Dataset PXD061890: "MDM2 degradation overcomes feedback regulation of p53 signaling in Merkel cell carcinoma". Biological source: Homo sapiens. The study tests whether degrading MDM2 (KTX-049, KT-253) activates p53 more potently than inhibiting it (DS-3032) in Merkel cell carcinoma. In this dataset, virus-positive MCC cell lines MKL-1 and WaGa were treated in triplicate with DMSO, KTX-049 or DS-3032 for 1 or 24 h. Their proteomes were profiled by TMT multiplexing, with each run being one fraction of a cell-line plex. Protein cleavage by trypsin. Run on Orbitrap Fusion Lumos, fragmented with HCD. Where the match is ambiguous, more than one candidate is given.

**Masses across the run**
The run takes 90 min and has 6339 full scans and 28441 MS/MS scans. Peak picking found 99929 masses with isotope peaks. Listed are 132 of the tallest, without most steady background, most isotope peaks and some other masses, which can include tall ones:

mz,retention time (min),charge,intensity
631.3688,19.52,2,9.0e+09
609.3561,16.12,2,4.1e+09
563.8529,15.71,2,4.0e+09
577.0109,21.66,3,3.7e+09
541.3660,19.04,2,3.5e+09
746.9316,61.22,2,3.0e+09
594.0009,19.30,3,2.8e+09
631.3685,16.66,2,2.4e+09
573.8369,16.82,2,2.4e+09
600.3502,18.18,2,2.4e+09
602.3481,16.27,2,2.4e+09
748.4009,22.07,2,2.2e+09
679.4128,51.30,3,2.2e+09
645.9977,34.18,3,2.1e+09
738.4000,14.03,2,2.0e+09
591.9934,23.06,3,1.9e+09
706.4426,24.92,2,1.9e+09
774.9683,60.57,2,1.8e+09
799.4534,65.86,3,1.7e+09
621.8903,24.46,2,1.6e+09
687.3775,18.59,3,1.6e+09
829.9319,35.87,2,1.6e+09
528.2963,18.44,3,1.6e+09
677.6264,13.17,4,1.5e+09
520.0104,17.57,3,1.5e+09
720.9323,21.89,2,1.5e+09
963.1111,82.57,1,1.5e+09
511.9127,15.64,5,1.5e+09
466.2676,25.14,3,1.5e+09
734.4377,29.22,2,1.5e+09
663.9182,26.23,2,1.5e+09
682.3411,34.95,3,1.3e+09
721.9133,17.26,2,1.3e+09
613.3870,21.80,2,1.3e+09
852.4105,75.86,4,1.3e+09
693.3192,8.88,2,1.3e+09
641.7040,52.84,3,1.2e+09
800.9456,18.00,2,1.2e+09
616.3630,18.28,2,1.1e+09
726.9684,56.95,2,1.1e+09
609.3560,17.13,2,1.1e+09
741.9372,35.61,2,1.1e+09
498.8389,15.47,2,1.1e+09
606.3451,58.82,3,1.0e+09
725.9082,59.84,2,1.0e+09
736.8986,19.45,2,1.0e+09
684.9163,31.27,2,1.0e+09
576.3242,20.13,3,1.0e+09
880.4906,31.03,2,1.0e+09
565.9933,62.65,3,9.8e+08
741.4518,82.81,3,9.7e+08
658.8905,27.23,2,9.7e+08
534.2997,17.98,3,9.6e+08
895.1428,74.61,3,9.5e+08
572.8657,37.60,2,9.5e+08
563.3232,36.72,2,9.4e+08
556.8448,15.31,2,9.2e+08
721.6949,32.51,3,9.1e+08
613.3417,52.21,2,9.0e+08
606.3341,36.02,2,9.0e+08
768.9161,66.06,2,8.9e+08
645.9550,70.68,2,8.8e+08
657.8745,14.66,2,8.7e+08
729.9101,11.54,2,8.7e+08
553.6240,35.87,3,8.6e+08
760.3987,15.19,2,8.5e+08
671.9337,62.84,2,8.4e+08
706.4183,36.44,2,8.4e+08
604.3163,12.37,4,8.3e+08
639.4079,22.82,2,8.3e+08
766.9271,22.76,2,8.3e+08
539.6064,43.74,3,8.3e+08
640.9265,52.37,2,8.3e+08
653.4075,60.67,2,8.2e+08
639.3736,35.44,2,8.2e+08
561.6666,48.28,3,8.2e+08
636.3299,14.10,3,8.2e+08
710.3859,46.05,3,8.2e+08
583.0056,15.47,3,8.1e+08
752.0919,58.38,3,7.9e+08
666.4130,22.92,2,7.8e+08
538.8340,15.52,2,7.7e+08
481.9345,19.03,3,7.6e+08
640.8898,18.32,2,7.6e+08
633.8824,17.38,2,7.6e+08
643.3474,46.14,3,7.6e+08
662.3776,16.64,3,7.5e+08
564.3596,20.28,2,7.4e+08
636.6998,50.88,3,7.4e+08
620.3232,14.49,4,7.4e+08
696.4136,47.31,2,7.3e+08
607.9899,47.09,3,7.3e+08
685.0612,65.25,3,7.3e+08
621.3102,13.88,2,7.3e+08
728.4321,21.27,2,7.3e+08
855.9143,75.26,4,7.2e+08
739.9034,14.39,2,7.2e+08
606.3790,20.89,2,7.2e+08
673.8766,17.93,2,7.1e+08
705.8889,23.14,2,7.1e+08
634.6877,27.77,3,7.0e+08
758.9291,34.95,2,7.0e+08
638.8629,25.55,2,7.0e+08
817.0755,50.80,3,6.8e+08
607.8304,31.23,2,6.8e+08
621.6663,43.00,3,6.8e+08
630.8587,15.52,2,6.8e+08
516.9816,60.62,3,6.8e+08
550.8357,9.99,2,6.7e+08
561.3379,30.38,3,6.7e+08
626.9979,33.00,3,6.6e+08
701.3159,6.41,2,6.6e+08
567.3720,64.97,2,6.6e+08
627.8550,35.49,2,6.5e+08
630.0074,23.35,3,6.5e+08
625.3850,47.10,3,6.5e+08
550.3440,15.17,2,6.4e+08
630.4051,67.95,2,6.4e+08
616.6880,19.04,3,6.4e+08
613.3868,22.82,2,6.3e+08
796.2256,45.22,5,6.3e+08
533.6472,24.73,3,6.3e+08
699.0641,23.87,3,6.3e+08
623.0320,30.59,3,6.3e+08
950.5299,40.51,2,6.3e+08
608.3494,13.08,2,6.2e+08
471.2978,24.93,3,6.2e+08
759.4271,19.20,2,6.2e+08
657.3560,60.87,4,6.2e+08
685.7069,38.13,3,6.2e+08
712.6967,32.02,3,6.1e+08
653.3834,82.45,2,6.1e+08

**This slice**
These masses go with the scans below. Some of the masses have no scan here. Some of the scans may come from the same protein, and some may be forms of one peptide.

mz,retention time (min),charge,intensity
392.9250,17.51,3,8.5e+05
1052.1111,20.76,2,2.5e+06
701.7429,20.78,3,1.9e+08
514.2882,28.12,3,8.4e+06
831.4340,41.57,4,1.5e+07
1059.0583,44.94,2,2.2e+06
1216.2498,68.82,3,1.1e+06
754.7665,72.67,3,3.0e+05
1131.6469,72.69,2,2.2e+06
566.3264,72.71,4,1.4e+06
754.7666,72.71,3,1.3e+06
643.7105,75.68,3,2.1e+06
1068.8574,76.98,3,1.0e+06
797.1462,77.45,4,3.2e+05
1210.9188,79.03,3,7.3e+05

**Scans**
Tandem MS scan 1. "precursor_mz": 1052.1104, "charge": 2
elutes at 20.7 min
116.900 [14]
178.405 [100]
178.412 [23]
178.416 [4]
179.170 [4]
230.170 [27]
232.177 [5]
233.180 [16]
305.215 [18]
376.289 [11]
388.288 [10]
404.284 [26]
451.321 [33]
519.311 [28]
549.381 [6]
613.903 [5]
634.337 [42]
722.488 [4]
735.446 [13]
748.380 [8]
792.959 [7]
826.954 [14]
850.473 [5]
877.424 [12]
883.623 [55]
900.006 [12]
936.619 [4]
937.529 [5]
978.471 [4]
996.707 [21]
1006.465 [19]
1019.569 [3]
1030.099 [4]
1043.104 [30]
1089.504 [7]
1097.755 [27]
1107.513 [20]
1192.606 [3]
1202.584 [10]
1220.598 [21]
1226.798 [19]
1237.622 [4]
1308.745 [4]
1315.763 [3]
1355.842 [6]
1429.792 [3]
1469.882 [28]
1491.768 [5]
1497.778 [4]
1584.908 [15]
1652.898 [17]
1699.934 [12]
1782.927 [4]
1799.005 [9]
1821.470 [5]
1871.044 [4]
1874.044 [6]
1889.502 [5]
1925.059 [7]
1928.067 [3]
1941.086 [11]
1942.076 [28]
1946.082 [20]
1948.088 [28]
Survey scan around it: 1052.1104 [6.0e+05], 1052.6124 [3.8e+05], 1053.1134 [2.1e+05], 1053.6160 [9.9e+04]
Best hit: (+304.21)-VDDNEETIK(+304.21)K(+304.21)
Confidence: secure
Protein: Adenylate kinase isoenzyme 1 (AK1, P00568)
Interpreted peaks:
116.900 [14] [?]
178.405 [100] [?]
178.412 [23] [?]
178.416 [4] [?]
179.170 [4] [?]
230.170 [27] [?]
232.177 [5] [?]
233.180 [16] [?]
305.215 [18] [whole tag]
376.289 [11] [a1]
388.288 [10] [?]
404.284 [26] [b1]
451.321 [33] [y1]
519.311 [28] [b2]
549.381 [6] [?]
613.903 [5] [y5++]
634.337 [42] [b3]
722.488 [4] [?]
735.446 [13] [y7++]
748.380 [8] [b4]
792.959 [7] [y8++]
826.954 [14] [b9++]
850.473 [5] [y9++]
877.424 [12] [b5]
883.623 [55] [y2]
900.006 [12] [?]
936.619 [4] [?]
937.529 [5] [?]
978.471 [4] [a6]
996.707 [21] [y3]
1006.465 [19] [b6]
1019.569 [3] [?]
1030.099 [4] [?]
1043.104 [30] [prec-H2O++]
1089.504 [7] [b7-H2O]
1097.755 [27] [y4]
1107.513 [20] [b7]
1192.606 [3] [a8]
1202.584 [10] [b8-H2O]
1220.598 [21] [b8]
1226.798 [19] [y5]
1237.622 [4] [?]
1308.745 [4] [?]
1315.763 [3] [?]
1355.842 [6] [y6]
1429.792 [3] [?]
1469.882 [28] [y7]
1491.768 [5] [?]
1497.778 [4] [?]
1584.908 [15] [y8]
1652.898 [17] [b9]
1699.934 [12] [y9]
1782.927 [4] [?]
1799.005 [9] [?]
1821.470 [5] [?]
1871.044 [4] [?]
1874.044 [6] [?]
1889.502 [5] [?]
1925.059 [7] [?]
1928.067 [3] [?]
1941.086 [11] [?]
1942.076 [28] [?]
1946.082 [20] [?]
1948.088 [28] [?]

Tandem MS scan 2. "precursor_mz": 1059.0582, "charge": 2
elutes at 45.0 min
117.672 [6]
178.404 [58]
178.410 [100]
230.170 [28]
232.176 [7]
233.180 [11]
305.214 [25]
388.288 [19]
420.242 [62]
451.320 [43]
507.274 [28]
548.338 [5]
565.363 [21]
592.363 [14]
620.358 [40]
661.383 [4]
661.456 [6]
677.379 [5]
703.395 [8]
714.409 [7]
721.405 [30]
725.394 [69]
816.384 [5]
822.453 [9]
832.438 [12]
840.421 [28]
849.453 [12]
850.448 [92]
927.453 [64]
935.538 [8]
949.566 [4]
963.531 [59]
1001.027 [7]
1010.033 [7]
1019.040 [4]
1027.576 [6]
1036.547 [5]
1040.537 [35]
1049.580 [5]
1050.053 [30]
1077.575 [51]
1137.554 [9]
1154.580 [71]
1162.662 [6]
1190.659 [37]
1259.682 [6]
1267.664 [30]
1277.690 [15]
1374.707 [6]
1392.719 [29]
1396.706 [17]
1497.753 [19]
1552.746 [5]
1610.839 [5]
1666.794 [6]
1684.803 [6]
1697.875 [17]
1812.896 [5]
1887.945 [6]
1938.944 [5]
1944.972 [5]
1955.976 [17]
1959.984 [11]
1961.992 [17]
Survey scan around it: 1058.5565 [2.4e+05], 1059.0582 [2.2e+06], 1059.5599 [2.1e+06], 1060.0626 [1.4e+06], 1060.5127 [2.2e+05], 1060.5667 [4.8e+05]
Best hit: (+304.21)-DSLTEINLSDC(+57.02)NK(+304.21)
Confidence: secure
Protein: Lysine-specific demethylase 2B (KDM2B, Q8NHM5)
Interpreted peaks:
117.672 [6] [?]
178.404 [58] [?]
178.410 [100] [?]
230.170 [28] [?]
232.176 [7] [?]
233.180 [11] [?]
305.214 [25] [whole tag]
388.288 [19] [?]
420.242 [62] [b1]
451.320 [43] [y1]
507.274 [28] [b2]
548.338 [5] [y2-NH3]
565.363 [21] [y2]
592.363 [14] [a3]
620.358 [40] [b3]
661.383 [4] [?]
661.456 [6] [?]
677.379 [5] [?]
703.395 [8] [b4-H2O]
714.409 [7] [?]
721.405 [30] [b4]
725.394 [69] [y3]
816.384 [5] [?]
822.453 [9] [a5]
832.438 [12] [b5-H2O]
840.421 [28] [y4]
849.453 [12] [?]
850.448 [92] [b5]
927.453 [64] [y5]
935.538 [8] [a6]
949.566 [4] [?]
963.531 [59] [b6]
1001.027 [7] [?]
1010.033 [7] [?]
1019.040 [4] [?]
1027.576 [6] [?]
1036.547 [5] [?]
1040.537 [35] [y6]
1049.580 [5] [a7]
1050.053 [30] [prec-H2O++]
1077.575 [51] [b7]
1137.554 [9] [y7-NH3]
1154.580 [71] [y7]
1162.662 [6] [a8]
1190.659 [37] [b8]
1259.682 [6] [b9-H2O]
1267.664 [30] [y8]
1277.690 [15] [b9]
1374.707 [6] [b10-H2O]
1392.719 [29] [b10]
1396.706 [17] [y9]
1497.753 [19] [y10]
1552.746 [5] [b11]
1610.839 [5] [y11]
1666.794 [6] [b12]
1684.803 [6] [?]
1697.875 [17] [y12]
1812.896 [5] [?]
1887.945 [6] [?]
1938.944 [5] [?]
1944.972 [5] [?]
1955.976 [17] [?]
1959.984 [11] [?]
1961.992 [17] [?]

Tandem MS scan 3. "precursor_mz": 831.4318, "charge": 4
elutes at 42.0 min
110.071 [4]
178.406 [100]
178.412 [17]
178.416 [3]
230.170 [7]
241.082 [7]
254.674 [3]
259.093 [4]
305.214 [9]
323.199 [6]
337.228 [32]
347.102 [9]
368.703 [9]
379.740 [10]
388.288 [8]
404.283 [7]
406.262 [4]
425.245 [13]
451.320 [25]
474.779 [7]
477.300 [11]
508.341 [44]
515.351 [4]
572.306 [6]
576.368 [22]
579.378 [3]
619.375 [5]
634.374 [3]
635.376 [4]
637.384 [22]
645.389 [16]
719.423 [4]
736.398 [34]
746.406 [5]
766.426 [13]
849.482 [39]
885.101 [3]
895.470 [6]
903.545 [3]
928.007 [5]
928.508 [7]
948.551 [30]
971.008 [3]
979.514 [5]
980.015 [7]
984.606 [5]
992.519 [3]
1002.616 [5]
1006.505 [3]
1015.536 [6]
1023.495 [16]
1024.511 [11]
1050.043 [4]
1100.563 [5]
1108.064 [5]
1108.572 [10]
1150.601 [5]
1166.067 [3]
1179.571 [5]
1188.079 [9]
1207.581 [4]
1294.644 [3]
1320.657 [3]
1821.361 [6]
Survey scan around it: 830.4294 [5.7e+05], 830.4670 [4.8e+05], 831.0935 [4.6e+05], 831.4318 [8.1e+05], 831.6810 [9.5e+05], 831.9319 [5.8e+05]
Best hit: (+304.21)-TAVC(+57.02)LVC(+57.02)GEAGK(+304.21)EDTVEEEEGK(+304.21)
Confidence: secure
Protein: Lysine-specific demethylase 2B (KDM2B, Q8NHM5)
Interpreted peaks:
110.071 [4] [?]
178.406 [100] [?]
178.412 [17] [?]
178.416 [3] [?]
230.170 [7] [?]
241.082 [7] [int. EE-H2O]
254.674 [3] [y2++]
259.093 [4] [int. EE]
305.214 [9] [whole tag]
323.199 [6] [?]
337.228 [32] [?]
347.102 [9] [int. C(+57.02)GE]
368.703 [9] [?]
379.740 [10] [?]
388.288 [8] [?]
404.283 [7] [?]
406.262 [4] [b1]
425.245 [13] [?]
451.320 [25] [y1]
474.779 [7] [?]
477.300 [11] [b2]
508.341 [44] [y2]
515.351 [4] [?]
572.306 [6] [?]
576.368 [22] [b3]
579.378 [3] [?]
619.375 [5] [y3-H2O]
634.374 [3] [?]
635.376 [4] [?]
637.384 [22] [y3]
645.389 [16] [?]
719.423 [4] [?]
736.398 [34] [b4]
746.406 [5] [?]
766.426 [13] [y4]
849.482 [39] [b5]
885.101 [3] [?]
895.470 [6] [y5]
903.545 [3] [?]
928.007 [5] [b12++]
928.508 [7] [b12++ iso1]
948.551 [30] [b6]
971.008 [3] [y12-NH3++]
979.514 [5] [y12++]
980.015 [7] [y12++ iso1]
984.606 [5] [?]
992.519 [3] [b13++]
1002.616 [5] [?]
1006.505 [3] [y6-H2O]
1015.536 [6] [?]
1023.495 [16] [?]
1024.511 [11] [y6]
1050.043 [4] [b14++]
1100.563 [5] [b15++]
1108.064 [5] [y15++]
1108.572 [10] [b7]
1150.601 [5] [?]
1166.067 [3] [?]
1179.571 [5] [y16-NH3++]
1188.079 [9] [y16++]
1207.581 [4] [?]
1294.644 [3] [b9]
1320.657 [3] [?]
1821.361 [6] [?]

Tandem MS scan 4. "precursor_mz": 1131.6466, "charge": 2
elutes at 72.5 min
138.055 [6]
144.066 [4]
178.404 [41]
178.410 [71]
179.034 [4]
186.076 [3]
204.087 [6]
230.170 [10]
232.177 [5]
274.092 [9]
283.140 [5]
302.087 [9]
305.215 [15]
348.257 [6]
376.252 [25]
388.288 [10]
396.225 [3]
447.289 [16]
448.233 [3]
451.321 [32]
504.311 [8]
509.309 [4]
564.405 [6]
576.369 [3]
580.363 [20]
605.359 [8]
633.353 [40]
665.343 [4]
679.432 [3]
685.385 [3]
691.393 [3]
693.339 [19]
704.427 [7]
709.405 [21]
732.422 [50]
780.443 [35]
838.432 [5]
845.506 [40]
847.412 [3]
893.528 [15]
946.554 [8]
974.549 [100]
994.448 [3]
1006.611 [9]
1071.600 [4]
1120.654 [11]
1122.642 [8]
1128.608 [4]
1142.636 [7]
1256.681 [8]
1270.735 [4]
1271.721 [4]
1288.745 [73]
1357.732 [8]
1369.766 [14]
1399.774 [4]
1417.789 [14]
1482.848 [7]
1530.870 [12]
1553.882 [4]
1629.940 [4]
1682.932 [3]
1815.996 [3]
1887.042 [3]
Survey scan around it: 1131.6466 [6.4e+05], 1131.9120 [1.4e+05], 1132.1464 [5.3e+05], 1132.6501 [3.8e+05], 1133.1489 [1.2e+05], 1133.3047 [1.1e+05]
Best hit: (+304.21)-AAGEVLEPANLLAEEK(+304.21)
Confidence: secure
Protein: V-type proton ATPase subunit D (ATP6V1D, Q9Y5K8)
Interpreted peaks:
138.055 [6] [?]
144.066 [4] [?]
178.404 [41] [?]
178.410 [71] [?]
179.034 [4] [?]
186.076 [3] [?]
204.087 [6] [?]
230.170 [10] [?]
232.177 [5] [?]
274.092 [9] [?]
283.140 [5] [int. PAN]
302.087 [9] [?]
305.215 [15] [whole tag]
348.257 [6] [a1]
376.252 [25] [b1]
388.288 [10] [?]
396.225 [3] [int. PANL]
447.289 [16] [b2]
448.233 [3] [?]
451.321 [32] [y1]
504.311 [8] [b3]
509.309 [4] [int. PANLL]
564.405 [6] [?]
576.369 [3] [?]
580.363 [20] [y2]
605.359 [8] [a4]
633.353 [40] [b4]
665.343 [4] [?]
679.432 [3] [?]
685.385 [3] [?]
691.393 [3] [y3-H2O]
693.339 [19] [?]
704.427 [7] [a5]
709.405 [21] [y3]
732.422 [50] [b5]
780.443 [35] [y4]
838.432 [5] [?]
845.506 [40] [b6]
847.412 [3] [?]
893.528 [15] [y5]
946.554 [8] [a7]
974.549 [100] [b7]
994.448 [3] [?]
1006.611 [9] [y6]
1071.600 [4] [b8]
1120.654 [11] [y7]
1122.642 [8] [prec-H2O++]
1128.608 [4] [?]
1142.636 [7] [b9]
1256.681 [8] [b10]
1270.735 [4] [y9-H2O]
1271.721 [4] [y9-NH3]
1288.745 [73] [y9]
1357.732 [8] [?]
1369.766 [14] [b11]
1399.774 [4] [y10-H2O]
1417.789 [14] [y10]
1482.848 [7] [b12]
1530.870 [12] [y11]
1553.882 [4] [b13]
1629.940 [4] [y12]
1682.932 [3] [b14]
1815.996 [3] [y14]
1887.042 [3] [y15]

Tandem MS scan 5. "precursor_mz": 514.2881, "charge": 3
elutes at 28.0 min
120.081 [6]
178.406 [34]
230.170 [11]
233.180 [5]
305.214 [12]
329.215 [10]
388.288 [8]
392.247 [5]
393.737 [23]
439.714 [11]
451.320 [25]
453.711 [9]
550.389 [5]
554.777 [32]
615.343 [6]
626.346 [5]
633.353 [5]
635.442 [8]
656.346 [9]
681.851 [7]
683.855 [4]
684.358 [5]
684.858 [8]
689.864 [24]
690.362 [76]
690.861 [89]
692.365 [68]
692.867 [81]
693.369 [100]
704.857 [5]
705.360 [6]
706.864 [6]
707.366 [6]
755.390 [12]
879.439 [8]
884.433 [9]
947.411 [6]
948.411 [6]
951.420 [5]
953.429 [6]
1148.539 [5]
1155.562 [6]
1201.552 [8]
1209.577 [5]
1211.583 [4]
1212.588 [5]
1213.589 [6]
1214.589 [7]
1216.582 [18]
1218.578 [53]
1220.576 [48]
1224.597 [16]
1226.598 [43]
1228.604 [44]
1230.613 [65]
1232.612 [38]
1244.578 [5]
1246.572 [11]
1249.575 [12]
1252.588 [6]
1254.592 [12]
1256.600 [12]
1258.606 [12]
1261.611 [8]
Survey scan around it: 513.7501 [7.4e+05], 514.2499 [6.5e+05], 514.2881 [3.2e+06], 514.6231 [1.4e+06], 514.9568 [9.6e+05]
Best hit: (+304.21)-SYAEELAK(+304.21) and a sodium ion in place of a proton (+21.982 Da), position not fixed by the fragments
Confidence: uncertain
Protein: Very-long-chain 3-oxoacyl-CoA reductase (HSD17B12, Q53GQ0), if the peptide is right
Interpreted peaks:
120.081 [6] [?]
178.406 [34] [?]
230.170 [11] [?]
233.180 [5] [?]
305.214 [12] [whole tag]
329.215 [10] [?]
388.288 [8] [?]
392.247 [5] [b1]
393.737 [23] [y4++]
439.714 [11] [?]
451.320 [25] [y1]
453.711 [9] [?]
550.389 [5] [?]
554.777 [32] [?]
615.343 [6] [?]
626.346 [5] [b3]
633.353 [5] [?]
635.442 [8] [y3]
656.346 [9] [?]
681.851 [7] [?]
683.855 [4] [?]
684.358 [5] [?]
684.858 [8] [?]
689.864 [24] [?]
690.362 [76] [?]
690.861 [89] [?]
692.365 [68] [?]
692.867 [81] [?]
693.369 [100] [?]
704.857 [5] [?]
705.360 [6] [?]
706.864 [6] [?]
707.366 [6] [?]
755.390 [12] [b4]
879.439 [8] [?]
884.433 [9] [?]
947.411 [6] [?]
948.411 [6] [?]
951.420 [5] [?]
953.429 [6] [?]
1148.539 [5] [?]
1155.562 [6] [?]
1201.552 [8] [?]
1209.577 [5] [?]
1211.583 [4] [?]
1212.588 [5] [?]
1213.589 [6] [?]
1214.589 [7] [?]
1216.582 [18] [?]
1218.578 [53] [?]
1220.576 [48] [?]
1224.597 [16] [?]
1226.598 [43] [?]
1228.604 [44] [?]
1230.613 [65] [?]
1232.612 [38] [?]
1244.578 [5] [?]
1246.572 [11] [?]
1249.575 [12] [?]
1252.588 [6] [?]
1254.592 [12] [?]
1256.600 [12] [?]
1258.606 [12] [?]
1261.611 [8] [?]

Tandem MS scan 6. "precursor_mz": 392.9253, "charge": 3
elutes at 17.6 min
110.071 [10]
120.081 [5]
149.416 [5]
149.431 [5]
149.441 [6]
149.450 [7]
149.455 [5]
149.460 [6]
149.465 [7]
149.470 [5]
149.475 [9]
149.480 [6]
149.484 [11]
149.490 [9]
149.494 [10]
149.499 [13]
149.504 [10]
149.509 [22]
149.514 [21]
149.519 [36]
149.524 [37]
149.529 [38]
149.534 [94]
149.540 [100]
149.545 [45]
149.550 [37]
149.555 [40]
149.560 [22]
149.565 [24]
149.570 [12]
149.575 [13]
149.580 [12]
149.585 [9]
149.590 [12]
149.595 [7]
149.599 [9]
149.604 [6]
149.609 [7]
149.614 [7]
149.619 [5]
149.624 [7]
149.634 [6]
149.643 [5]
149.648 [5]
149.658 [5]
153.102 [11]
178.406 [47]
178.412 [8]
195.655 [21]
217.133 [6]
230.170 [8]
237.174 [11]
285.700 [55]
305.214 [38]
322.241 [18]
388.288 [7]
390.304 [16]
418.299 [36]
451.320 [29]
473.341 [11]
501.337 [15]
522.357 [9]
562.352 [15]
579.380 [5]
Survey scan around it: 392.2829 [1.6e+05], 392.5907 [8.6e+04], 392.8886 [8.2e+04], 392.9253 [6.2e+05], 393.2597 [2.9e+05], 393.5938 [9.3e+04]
Best hit: not identified

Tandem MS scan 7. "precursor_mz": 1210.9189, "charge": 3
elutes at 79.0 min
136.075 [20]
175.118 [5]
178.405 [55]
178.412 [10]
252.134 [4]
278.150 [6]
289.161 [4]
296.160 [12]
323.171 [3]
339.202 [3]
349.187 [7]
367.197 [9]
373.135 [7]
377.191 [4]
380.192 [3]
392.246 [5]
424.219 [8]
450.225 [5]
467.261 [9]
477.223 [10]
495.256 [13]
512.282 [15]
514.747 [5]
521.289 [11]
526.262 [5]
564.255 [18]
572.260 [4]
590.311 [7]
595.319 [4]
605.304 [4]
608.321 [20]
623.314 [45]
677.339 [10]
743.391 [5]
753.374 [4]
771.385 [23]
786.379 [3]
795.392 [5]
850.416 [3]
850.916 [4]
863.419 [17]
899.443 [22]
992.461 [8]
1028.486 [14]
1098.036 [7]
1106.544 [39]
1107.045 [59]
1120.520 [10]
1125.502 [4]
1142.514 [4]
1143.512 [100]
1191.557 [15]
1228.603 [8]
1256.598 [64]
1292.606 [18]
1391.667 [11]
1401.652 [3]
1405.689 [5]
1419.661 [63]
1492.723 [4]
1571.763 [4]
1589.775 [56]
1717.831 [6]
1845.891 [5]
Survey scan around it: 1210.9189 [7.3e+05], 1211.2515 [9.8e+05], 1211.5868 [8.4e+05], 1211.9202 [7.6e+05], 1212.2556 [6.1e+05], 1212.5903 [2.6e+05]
Best hit: (+304.21)-SESYQEDIYPPTAGAQPSLTAQEWLSGMNR
Confidence: secure
Protein: Coronin-2A (CORO2A, Q92828)
Interpreted peaks:
136.075 [20] [imm. Y]
175.118 [5] [y1]
178.405 [55] [?]
178.412 [10] [?]
252.134 [4] [?]
278.150 [6] [int. PPT-H2O]
289.161 [4] [y2]
296.160 [12] [int. PPT]
323.171 [3] [?]
339.202 [3] [?]
349.187 [7] [?]
367.197 [9] [int. PPTA]
373.135 [7] [int. QED]
377.191 [4] [?]
380.192 [3] [?]
392.246 [5] [b1]
424.219 [8] [int. PPTAG]
450.225 [5] [?]
467.261 [9] [?]
477.223 [10] [y4]
495.256 [13] [int. PPTAGA]
512.282 [15] [?]
514.747 [5] [?]
521.289 [11] [b2]
526.262 [5] [int. PTAGAQ]
564.255 [18] [y5]
572.260 [4] [?]
590.311 [7] [b3-H2O]
595.319 [4] [?]
605.304 [4] [?]
608.321 [20] [b3]
623.314 [45] [?]
677.339 [10] [y6]
743.391 [5] [a4]
753.374 [4] [b4-H2O]
771.385 [23] [b4]
786.379 [3] [y14-H2O++]
795.392 [5] [y14++]
850.416 [3] [y15-H2O++]
850.916 [4] [y15-H2O++ iso1]
863.419 [17] [y7]
899.443 [22] [b5]
992.461 [8] [y8]
1028.486 [14] [b6]
1098.036 [7] [y21-NH3++]
1106.544 [39] [y21++]
1107.045 [59] [y21++ iso1]
1120.520 [10] [y9]
1125.502 [4] [b7-H2O]
1142.514 [4] [?]
1143.512 [100] [b7]
1191.557 [15] [y10]
1228.603 [8] [a8]
1256.598 [64] [b8]
1292.606 [18] [y11]
1391.667 [11] [a9]
1401.652 [3] [b9-H2O]
1405.689 [5] [y12]
1419.661 [63] [b9]
1492.723 [4] [y13]
1571.763 [4] [y14-H2O]
1589.775 [56] [y14]
1717.831 [6] [y15]
1845.891 [5] [y17]

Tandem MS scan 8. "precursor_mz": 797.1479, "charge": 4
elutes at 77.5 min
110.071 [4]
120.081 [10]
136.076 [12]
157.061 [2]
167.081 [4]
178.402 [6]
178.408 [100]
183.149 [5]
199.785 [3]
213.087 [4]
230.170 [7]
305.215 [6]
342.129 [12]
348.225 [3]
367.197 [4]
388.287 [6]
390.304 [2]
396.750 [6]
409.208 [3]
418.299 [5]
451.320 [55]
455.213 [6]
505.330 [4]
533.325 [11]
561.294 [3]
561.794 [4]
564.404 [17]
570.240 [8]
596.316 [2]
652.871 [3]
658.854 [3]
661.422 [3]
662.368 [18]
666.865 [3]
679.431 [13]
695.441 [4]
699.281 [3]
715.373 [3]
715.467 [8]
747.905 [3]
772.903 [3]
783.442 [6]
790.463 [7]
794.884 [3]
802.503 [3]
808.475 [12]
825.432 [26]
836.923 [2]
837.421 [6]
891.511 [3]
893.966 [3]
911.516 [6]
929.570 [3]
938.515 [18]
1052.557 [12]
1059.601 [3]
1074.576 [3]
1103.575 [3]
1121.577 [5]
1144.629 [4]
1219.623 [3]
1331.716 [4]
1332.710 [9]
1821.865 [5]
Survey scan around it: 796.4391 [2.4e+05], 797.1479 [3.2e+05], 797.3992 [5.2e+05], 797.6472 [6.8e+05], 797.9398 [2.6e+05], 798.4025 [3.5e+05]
Best hit: (+304.21)-LDEYLNS(-18.01)PLPDEIDENSM(+15.99)EDIK(+304.21)
Confidence: probable
Protein: Chloride intracellular channel protein 4 (CLIC4, Q9Y696)
Interpreted peaks:
110.071 [4] [?]
120.081 [10] [?]
136.076 [12] [imm. Y]
157.061 [2] [?]
167.081 [4] [int. S(-18.01)P]
178.402 [6] [?]
178.408 [100] [?]
183.149 [5] [?]
199.785 [3] [?]
213.087 [4] [int. PD]
230.170 [7] [?]
305.215 [6] [whole tag]
342.129 [12] [int. PDE]
348.225 [3] [?]
367.197 [4] [?]
388.287 [6] [?]
390.304 [2] [a1]
396.750 [6] [?]
409.208 [3] [?]
418.299 [5] [b1]
451.320 [55] [y1]
455.213 [6] [int. LPDE]
505.330 [4] [a2]
533.325 [11] [b2]
561.294 [3] [?]
561.794 [4] [?]
564.404 [17] [y2]
570.240 [8] [int. PDEID]
596.316 [2] [?]
652.871 [3] [?]
658.854 [3] [?]
661.422 [3] [y3-H2O]
662.368 [18] [b3]
666.865 [3] [?]
679.431 [13] [y3]
695.441 [4] [?]
699.281 [3] [int. PDEIDE]
715.373 [3] [?]
715.467 [8] [?]
747.905 [3] [?]
772.903 [3] [?]
783.442 [6] [?]
790.463 [7] [y4-H2O]
794.884 [3] [?]
802.503 [3] [?]
808.475 [12] [y4]
825.432 [26] [b4]
836.923 [2] [?]
837.421 [6] [?]
891.511 [3] [y5-CH4SO]
893.966 [3] [?]
911.516 [6] [?]
929.570 [3] [?]
938.515 [18] [b5]
1052.557 [12] [b6]
1059.601 [3] [?]
1074.576 [3] [?]
1103.575 [3] [b7-H2O]
1121.577 [5] [b7]
1144.629 [4] [?]
1219.623 [3] [?]
1331.716 [4] [b9]
1332.710 [9] [?]
1821.865 [5] [?]

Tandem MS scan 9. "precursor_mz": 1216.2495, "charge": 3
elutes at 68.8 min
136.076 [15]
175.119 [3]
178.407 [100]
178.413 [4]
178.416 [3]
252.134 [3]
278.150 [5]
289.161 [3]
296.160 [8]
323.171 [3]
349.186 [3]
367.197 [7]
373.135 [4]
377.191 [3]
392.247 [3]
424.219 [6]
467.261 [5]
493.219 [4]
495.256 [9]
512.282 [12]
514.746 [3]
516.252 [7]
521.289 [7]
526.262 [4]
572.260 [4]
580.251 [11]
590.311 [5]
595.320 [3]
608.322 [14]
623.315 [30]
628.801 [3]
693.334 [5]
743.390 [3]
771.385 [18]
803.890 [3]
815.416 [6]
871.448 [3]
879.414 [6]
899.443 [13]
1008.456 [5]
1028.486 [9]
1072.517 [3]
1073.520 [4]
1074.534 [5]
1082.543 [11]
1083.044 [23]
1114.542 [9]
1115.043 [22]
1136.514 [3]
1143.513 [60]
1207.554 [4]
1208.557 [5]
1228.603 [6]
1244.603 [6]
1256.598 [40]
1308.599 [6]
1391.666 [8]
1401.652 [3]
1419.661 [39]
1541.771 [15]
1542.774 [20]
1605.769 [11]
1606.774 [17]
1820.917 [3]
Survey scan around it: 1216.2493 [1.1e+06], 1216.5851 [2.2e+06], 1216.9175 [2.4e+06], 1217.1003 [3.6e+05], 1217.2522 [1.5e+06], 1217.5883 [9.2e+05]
Relative to scan 7, this peptide measures about 15.99 Da heavier. Shared peaks include that scan's b4, b5, b6, b7, b8, b9, y1 and y2. Shifted by that mass: scan 7's y4 to 493.22, y5 to 580.25, y6 to 693.33, y7 to 879.41, y8 to 1008.46.
Best hit: (+304.21)-SESYQEDIYPPTAGAQPSLTAQEWLSGM(+15.99)NR
Confidence: secure
Protein: Coronin-2A (CORO2A, Q92828)
Interpreted peaks:
136.076 [15] [imm. Y]
175.119 [3] [y1]
178.407 [100] [?]
178.413 [4] [?]
178.416 [3] [?]
252.134 [3] [?]
278.150 [5] [int. PPT-H2O]
289.161 [3] [y2]
296.160 [8] [int. PPT]
323.171 [3] [?]
349.186 [3] [?]
367.197 [7] [int. PPTA]
373.135 [4] [int. QED]
377.191 [3] [?]
392.247 [3] [b1]
424.219 [6] [int. PPTAG]
467.261 [5] [?]
493.219 [4] [y4]
495.256 [9] [int. PPTAGA]
512.282 [12] [?]
514.746 [3] [?]
516.252 [7] [y5-CH4SO]
521.289 [7] [b2]
526.262 [4] [int. PTAGAQ]
572.260 [4] [?]
580.251 [11] [y5]
590.311 [5] [b3-H2O]
595.320 [3] [?]
608.322 [14] [b3]
623.315 [30] [?]
628.801 [3] [?]
693.334 [5] [y6]
743.390 [3] [a4]
771.385 [18] [b4]
803.890 [3] [?]
815.416 [6] [y7-CH4SO]
871.448 [3] [a5]
879.414 [6] [y7]
899.443 [13] [b5]
1008.456 [5] [y8]
1028.486 [9] [b6]
1072.517 [3] [y9-CH4SO]
1073.520 [4] [y9-CH4SO iso1]
1074.534 [5] [?]
1082.543 [11] [y21-CH4SO++]
1083.044 [23] [y21-CH4SO++ iso1]
1114.542 [9] [y21++]
1115.043 [22] [y21++ iso1]
1136.514 [3] [y9]
1143.513 [60] [b7]
1207.554 [4] [y10]
1208.557 [5] [y10 iso1]
1228.603 [6] [a8]
1244.603 [6] [y11-CH4SO]
1256.598 [40] [b8]
1308.599 [6] [y11]
1391.666 [8] [a9]
1401.652 [3] [b9-H2O]
1419.661 [39] [b9]
1541.771 [15] [y14-CH4SO]
1542.774 [20] [y14-CH4SO iso1]
1605.769 [11] [y14]
1606.774 [17] [y14 iso1]
1820.917 [3] [?]

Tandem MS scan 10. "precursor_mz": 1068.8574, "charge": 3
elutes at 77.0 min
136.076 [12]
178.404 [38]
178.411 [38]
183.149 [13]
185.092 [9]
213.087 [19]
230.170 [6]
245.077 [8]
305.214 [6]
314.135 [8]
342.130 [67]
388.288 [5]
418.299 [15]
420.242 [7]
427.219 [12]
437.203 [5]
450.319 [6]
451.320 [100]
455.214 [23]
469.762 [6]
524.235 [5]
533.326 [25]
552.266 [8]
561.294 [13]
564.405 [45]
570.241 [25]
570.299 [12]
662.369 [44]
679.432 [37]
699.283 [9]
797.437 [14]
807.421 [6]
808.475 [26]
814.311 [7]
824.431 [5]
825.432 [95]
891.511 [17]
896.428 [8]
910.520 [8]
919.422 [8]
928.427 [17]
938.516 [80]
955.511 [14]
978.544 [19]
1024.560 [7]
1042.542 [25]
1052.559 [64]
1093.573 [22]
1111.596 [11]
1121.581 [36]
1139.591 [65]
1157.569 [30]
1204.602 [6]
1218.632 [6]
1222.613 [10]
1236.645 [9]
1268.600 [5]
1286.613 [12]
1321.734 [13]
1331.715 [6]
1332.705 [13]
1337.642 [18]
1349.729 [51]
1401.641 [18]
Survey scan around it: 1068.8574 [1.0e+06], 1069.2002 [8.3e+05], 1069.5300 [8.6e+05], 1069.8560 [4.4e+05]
Relative to scan 8, this peptide measures about 18.99 Da heavier. The peaks in common include that scan's b3, b4, b5, b6, y1, y2, y3 and y4.
Best hit: (+304.21)-LDEYLNSPLPDEIDEN(+0.98)SM(+15.99)EDIK(+304.21)
Confidence: secure
Protein: Chloride intracellular channel protein 4 (CLIC4, Q9Y696)
Interpreted peaks:
136.076 [12] [imm. Y]
178.404 [38] [?]
178.411 [38] [?]
183.149 [13] [?]
185.092 [9] [int. SP]
213.087 [19] [int. PD]
230.170 [6] [?]
245.077 [8] [int. DE]
305.214 [6] [whole tag]
314.135 [8] [?]
342.130 [67] [int. PDE]
388.288 [5] [?]
418.299 [15] [b1]
420.242 [7] [?]
427.219 [12] [?]
437.203 [5] [?]
450.319 [6] [?]
451.320 [100] [y1]
455.214 [23] [int. LPDE]
469.762 [6] [?]
524.235 [5] [?]
533.326 [25] [b2]
552.266 [8] [int. PLPDE]
561.294 [13] [?]
564.405 [45] [y2]
570.241 [25] [int. PDEID]
570.299 [12] [?]
662.369 [44] [b3]
679.432 [37] [y3]
699.283 [9] [int. PDEIDE]
797.437 [14] [a4]
807.421 [6] [b4-H2O]
808.475 [26] [y4]
814.311 [7] [?]
824.431 [5] [?]
825.432 [95] [b4]
891.511 [17] [y5-CH4SO]
896.428 [8] [y13-CH4SO++]
910.520 [8] [a5]
919.422 [8] [y13-H2O++]
928.427 [17] [y13++]
938.516 [80] [b5]
955.511 [14] [y5]
978.544 [19] [y6-CH4SO]
1024.560 [7] [a6]
1042.542 [25] [y6]
1052.559 [64] [b6]
1093.573 [22] [y7-CH4SO]
1111.596 [11] [a7]
1121.581 [36] [b7-H2O]
1139.591 [65] [b7]
1157.569 [30] [y7]
1204.602 [6] [?]
1218.632 [6] [b8-H2O]
1222.613 [10] [y8-CH4SO]
1236.645 [9] [b8]
1268.600 [5] [y8-H2O]
1286.613 [12] [y8]
1321.734 [13] [a9]
1331.715 [6] [b9-H2O]
1332.705 [13] [b9-NH3]
1337.642 [18] [y9-CH4SO]
1349.729 [51] [b9]
1401.641 [18] [y9]

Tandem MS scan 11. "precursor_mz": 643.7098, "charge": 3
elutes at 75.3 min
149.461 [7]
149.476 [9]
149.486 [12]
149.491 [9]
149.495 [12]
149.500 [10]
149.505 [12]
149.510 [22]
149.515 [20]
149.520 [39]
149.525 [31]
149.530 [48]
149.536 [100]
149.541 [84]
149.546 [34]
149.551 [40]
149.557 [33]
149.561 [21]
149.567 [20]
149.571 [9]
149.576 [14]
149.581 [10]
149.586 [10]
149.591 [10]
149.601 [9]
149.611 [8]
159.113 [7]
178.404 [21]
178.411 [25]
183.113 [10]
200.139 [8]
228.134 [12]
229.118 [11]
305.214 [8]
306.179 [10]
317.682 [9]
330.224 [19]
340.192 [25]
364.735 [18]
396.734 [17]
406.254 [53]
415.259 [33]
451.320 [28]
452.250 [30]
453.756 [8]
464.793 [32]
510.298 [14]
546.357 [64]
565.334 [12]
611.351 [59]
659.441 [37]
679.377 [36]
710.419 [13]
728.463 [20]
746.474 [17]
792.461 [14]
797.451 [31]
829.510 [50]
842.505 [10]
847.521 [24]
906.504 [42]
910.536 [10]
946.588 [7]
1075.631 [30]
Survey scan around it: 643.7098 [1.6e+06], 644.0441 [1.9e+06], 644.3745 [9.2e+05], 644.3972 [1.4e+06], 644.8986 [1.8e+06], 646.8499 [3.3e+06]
Best hit: (+304.21)-M(+15.99)ININILSVC(+57.02)K(+304.21)
Confidence: secure
Protein: Very-long-chain 3-oxoacyl-CoA reductase (HSD17B12, Q53GQ0)
Interpreted peaks:
149.461 [7] [?]
149.476 [9] [?]
149.486 [12] [?]
149.491 [9] [?]
149.495 [12] [?]
149.500 [10] [?]
149.505 [12] [?]
149.510 [22] [?]
149.515 [20] [?]
149.520 [39] [?]
149.525 [31] [?]
149.530 [48] [?]
149.536 [100] [?]
149.541 [84] [?]
149.546 [34] [?]
149.551 [40] [?]
149.557 [33] [?]
149.561 [21] [?]
149.567 [20] [?]
149.571 [9] [?]
149.576 [14] [?]
149.581 [10] [?]
149.586 [10] [?]
149.591 [10] [?]
149.601 [9] [?]
149.611 [8] [?]
159.113 [7] [?]
178.404 [21] [?]
178.411 [25] [?]
183.113 [10] [?]
200.139 [8] [?]
228.134 [12] [?]
229.118 [11] [?]
305.214 [8] [whole tag]
306.179 [10] [y2++]
317.682 [9] [?]
330.224 [19] [?]
340.192 [25] [?]
364.735 [18] [?]
396.734 [17] [?]
406.254 [53] [?]
415.259 [33] [?]
451.320 [28] [y1]
452.250 [30] [b1]
453.756 [8] [?]
464.793 [32] [?]
510.298 [14] [?]
546.357 [64] [?]
565.334 [12] [b2]
611.351 [59] [y2]
659.441 [37] [?]
679.377 [36] [b3]
710.419 [13] [y3]
728.463 [20] [b4-CH4SO]
746.474 [17] [?]
792.461 [14] [b4]
797.451 [31] [y4]
829.510 [50] [?]
842.505 [10] [b5-CH4SO]
847.521 [24] [?]
906.504 [42] [b5]
910.536 [10] [y5]
946.588 [7] [?]
1075.631 [30] [?]

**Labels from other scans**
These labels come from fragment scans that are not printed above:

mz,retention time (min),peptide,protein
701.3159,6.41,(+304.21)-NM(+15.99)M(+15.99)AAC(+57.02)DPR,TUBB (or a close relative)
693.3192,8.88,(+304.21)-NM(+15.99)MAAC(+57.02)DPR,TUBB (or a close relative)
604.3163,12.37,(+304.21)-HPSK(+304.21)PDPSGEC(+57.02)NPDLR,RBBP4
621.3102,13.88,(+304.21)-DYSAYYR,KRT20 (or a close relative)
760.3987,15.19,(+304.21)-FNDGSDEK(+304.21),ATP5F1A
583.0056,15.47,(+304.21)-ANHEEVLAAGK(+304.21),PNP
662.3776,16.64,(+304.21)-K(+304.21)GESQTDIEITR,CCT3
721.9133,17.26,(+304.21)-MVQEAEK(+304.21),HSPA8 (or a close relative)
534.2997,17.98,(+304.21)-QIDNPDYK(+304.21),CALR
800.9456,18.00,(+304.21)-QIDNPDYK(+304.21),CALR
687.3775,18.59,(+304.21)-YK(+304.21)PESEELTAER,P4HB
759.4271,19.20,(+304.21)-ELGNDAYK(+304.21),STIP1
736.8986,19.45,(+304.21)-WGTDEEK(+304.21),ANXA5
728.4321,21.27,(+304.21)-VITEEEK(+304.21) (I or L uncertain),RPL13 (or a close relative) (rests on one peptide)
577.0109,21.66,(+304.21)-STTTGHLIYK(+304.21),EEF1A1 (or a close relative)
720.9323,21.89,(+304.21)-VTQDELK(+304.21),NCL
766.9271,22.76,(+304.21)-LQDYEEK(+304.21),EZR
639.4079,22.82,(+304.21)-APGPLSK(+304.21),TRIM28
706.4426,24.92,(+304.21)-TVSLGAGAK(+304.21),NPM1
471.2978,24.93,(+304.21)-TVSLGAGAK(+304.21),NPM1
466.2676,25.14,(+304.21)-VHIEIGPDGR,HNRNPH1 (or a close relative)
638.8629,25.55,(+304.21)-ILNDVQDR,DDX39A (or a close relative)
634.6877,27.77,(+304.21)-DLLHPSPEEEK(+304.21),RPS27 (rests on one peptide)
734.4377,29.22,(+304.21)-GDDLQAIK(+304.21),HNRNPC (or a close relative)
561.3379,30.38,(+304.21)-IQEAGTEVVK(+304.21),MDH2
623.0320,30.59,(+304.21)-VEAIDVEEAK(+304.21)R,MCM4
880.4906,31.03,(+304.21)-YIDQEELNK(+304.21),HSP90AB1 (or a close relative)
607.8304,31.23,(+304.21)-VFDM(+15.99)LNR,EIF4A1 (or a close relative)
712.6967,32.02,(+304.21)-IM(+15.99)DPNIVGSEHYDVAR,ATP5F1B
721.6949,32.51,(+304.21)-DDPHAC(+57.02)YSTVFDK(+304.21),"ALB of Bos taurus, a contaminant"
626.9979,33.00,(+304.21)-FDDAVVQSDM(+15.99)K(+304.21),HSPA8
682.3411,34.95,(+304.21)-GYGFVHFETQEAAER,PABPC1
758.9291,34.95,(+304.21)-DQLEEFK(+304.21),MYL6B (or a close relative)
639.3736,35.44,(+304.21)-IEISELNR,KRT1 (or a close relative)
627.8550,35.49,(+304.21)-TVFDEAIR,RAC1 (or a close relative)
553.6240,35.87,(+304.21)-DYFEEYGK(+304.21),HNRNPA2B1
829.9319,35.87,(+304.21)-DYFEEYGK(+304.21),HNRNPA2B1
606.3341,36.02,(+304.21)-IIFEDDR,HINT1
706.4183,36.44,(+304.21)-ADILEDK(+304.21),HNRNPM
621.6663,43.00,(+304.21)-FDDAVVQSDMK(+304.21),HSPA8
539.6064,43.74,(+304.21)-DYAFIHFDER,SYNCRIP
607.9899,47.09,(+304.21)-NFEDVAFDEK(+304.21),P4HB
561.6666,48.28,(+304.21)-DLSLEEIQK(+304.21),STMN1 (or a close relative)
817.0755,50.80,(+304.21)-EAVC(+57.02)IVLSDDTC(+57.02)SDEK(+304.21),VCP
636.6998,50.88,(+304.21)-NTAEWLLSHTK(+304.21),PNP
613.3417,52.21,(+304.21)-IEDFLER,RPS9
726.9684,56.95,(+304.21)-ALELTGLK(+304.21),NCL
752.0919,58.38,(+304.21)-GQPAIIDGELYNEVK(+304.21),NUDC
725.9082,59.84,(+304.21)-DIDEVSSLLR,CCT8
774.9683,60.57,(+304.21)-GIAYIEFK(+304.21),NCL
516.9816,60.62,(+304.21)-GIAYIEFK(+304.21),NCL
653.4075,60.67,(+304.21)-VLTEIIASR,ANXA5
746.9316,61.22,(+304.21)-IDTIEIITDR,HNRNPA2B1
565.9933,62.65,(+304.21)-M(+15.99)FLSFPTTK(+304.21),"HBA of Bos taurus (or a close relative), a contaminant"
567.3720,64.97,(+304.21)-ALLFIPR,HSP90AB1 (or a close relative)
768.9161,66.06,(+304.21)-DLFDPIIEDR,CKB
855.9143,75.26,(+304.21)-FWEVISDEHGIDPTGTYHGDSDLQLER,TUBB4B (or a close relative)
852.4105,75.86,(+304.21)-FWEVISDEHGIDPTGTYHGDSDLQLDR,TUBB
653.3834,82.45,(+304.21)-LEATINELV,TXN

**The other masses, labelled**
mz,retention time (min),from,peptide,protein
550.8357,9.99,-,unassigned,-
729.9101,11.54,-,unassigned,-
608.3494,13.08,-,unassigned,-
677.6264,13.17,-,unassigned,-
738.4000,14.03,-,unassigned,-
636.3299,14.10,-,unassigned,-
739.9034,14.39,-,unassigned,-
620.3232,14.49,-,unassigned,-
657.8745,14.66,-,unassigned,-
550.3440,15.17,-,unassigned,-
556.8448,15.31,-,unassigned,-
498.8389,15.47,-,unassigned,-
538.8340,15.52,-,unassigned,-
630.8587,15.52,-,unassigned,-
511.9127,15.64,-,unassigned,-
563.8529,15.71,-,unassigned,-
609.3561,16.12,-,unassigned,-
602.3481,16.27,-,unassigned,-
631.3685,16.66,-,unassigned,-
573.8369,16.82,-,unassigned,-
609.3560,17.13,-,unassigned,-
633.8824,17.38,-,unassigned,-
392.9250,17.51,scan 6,unassigned,-
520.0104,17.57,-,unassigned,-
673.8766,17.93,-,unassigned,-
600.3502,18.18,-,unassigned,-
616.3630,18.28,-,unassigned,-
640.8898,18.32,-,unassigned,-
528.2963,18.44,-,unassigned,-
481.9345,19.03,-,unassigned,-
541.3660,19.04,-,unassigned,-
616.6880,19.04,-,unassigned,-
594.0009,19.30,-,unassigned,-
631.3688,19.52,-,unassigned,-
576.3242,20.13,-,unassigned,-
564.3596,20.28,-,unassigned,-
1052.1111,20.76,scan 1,(+304.21)-VDDNEETIK(+304.21)K(+304.21),AK1
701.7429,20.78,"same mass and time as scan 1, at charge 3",(+304.21)-VDDNEETIK(+304.21)K(+304.21),AK1
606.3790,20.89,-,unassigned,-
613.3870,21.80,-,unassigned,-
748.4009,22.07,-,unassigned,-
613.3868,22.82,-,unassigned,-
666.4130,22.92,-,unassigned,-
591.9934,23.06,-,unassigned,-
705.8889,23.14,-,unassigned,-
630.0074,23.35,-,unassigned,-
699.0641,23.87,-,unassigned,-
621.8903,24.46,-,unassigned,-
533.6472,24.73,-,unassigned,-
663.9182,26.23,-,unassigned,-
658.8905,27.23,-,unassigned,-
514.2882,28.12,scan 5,(+304.21)-SYAEELAK(+304.21) with a sodium ion in place of a proton (+21.982 Da) (unlocalised) (only a guess),"HSD17B12, if the peptide is right"
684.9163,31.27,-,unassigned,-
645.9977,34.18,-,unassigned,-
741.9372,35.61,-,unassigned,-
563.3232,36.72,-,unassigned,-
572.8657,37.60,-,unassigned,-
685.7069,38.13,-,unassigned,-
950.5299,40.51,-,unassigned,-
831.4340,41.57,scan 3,(+304.21)-TAVC(+57.02)LVC(+57.02)GEAGK(+304.21)EDTVEEEEGK(+304.21),KDM2B
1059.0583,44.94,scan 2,(+304.21)-DSLTEINLSDC(+57.02)NK(+304.21),KDM2B
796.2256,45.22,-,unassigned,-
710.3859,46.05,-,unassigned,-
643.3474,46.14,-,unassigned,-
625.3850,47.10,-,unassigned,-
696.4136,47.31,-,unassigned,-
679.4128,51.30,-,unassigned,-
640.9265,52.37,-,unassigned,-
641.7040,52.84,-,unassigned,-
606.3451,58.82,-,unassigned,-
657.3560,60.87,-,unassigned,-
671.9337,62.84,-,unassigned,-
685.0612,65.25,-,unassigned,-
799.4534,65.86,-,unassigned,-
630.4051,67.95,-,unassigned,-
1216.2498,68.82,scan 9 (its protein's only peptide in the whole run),(+304.21)-SESYQEDIYPPTAGAQPSLTAQEWLSGM(+15.99)NR,CORO2A (rests on one peptide)
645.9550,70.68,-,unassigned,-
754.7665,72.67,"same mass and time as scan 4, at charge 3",(+304.21)-AAGEVLEPANLLAEEK(+304.21),ATP6V1D
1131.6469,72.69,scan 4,(+304.21)-AAGEVLEPANLLAEEK(+304.21),ATP6V1D
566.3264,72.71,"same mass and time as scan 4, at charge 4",(+304.21)-AAGEVLEPANLLAEEK(+304.21),ATP6V1D
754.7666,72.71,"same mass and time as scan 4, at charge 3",(+304.21)-AAGEVLEPANLLAEEK(+304.21),ATP6V1D
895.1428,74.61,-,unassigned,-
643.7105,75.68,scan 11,(+304.21)-M(+15.99)ININILSVC(+57.02)K(+304.21),HSD17B12
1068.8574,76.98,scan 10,(+304.21)-LDEYLNSPLPDEIDEN(+0.98)SM(+15.99)EDIK(+304.21),CLIC4
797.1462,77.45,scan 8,(+304.21)-LDEYLNS(-18.01)PLPDEIDENSM(+15.99)EDIK(+304.21),CLIC4
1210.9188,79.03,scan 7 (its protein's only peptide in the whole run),(+304.21)-SESYQEDIYPPTAGAQPSLTAQEWLSGMNR,CORO2A (rests on one peptide)
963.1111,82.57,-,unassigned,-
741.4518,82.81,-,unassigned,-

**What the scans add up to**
- Scans 2 and 3: 2 peptides of Lysine-specific demethylase 2B (KDM2B, Q8NHM5). These scans cover residues 659-680 and 1268-1280 of its 1336 residues.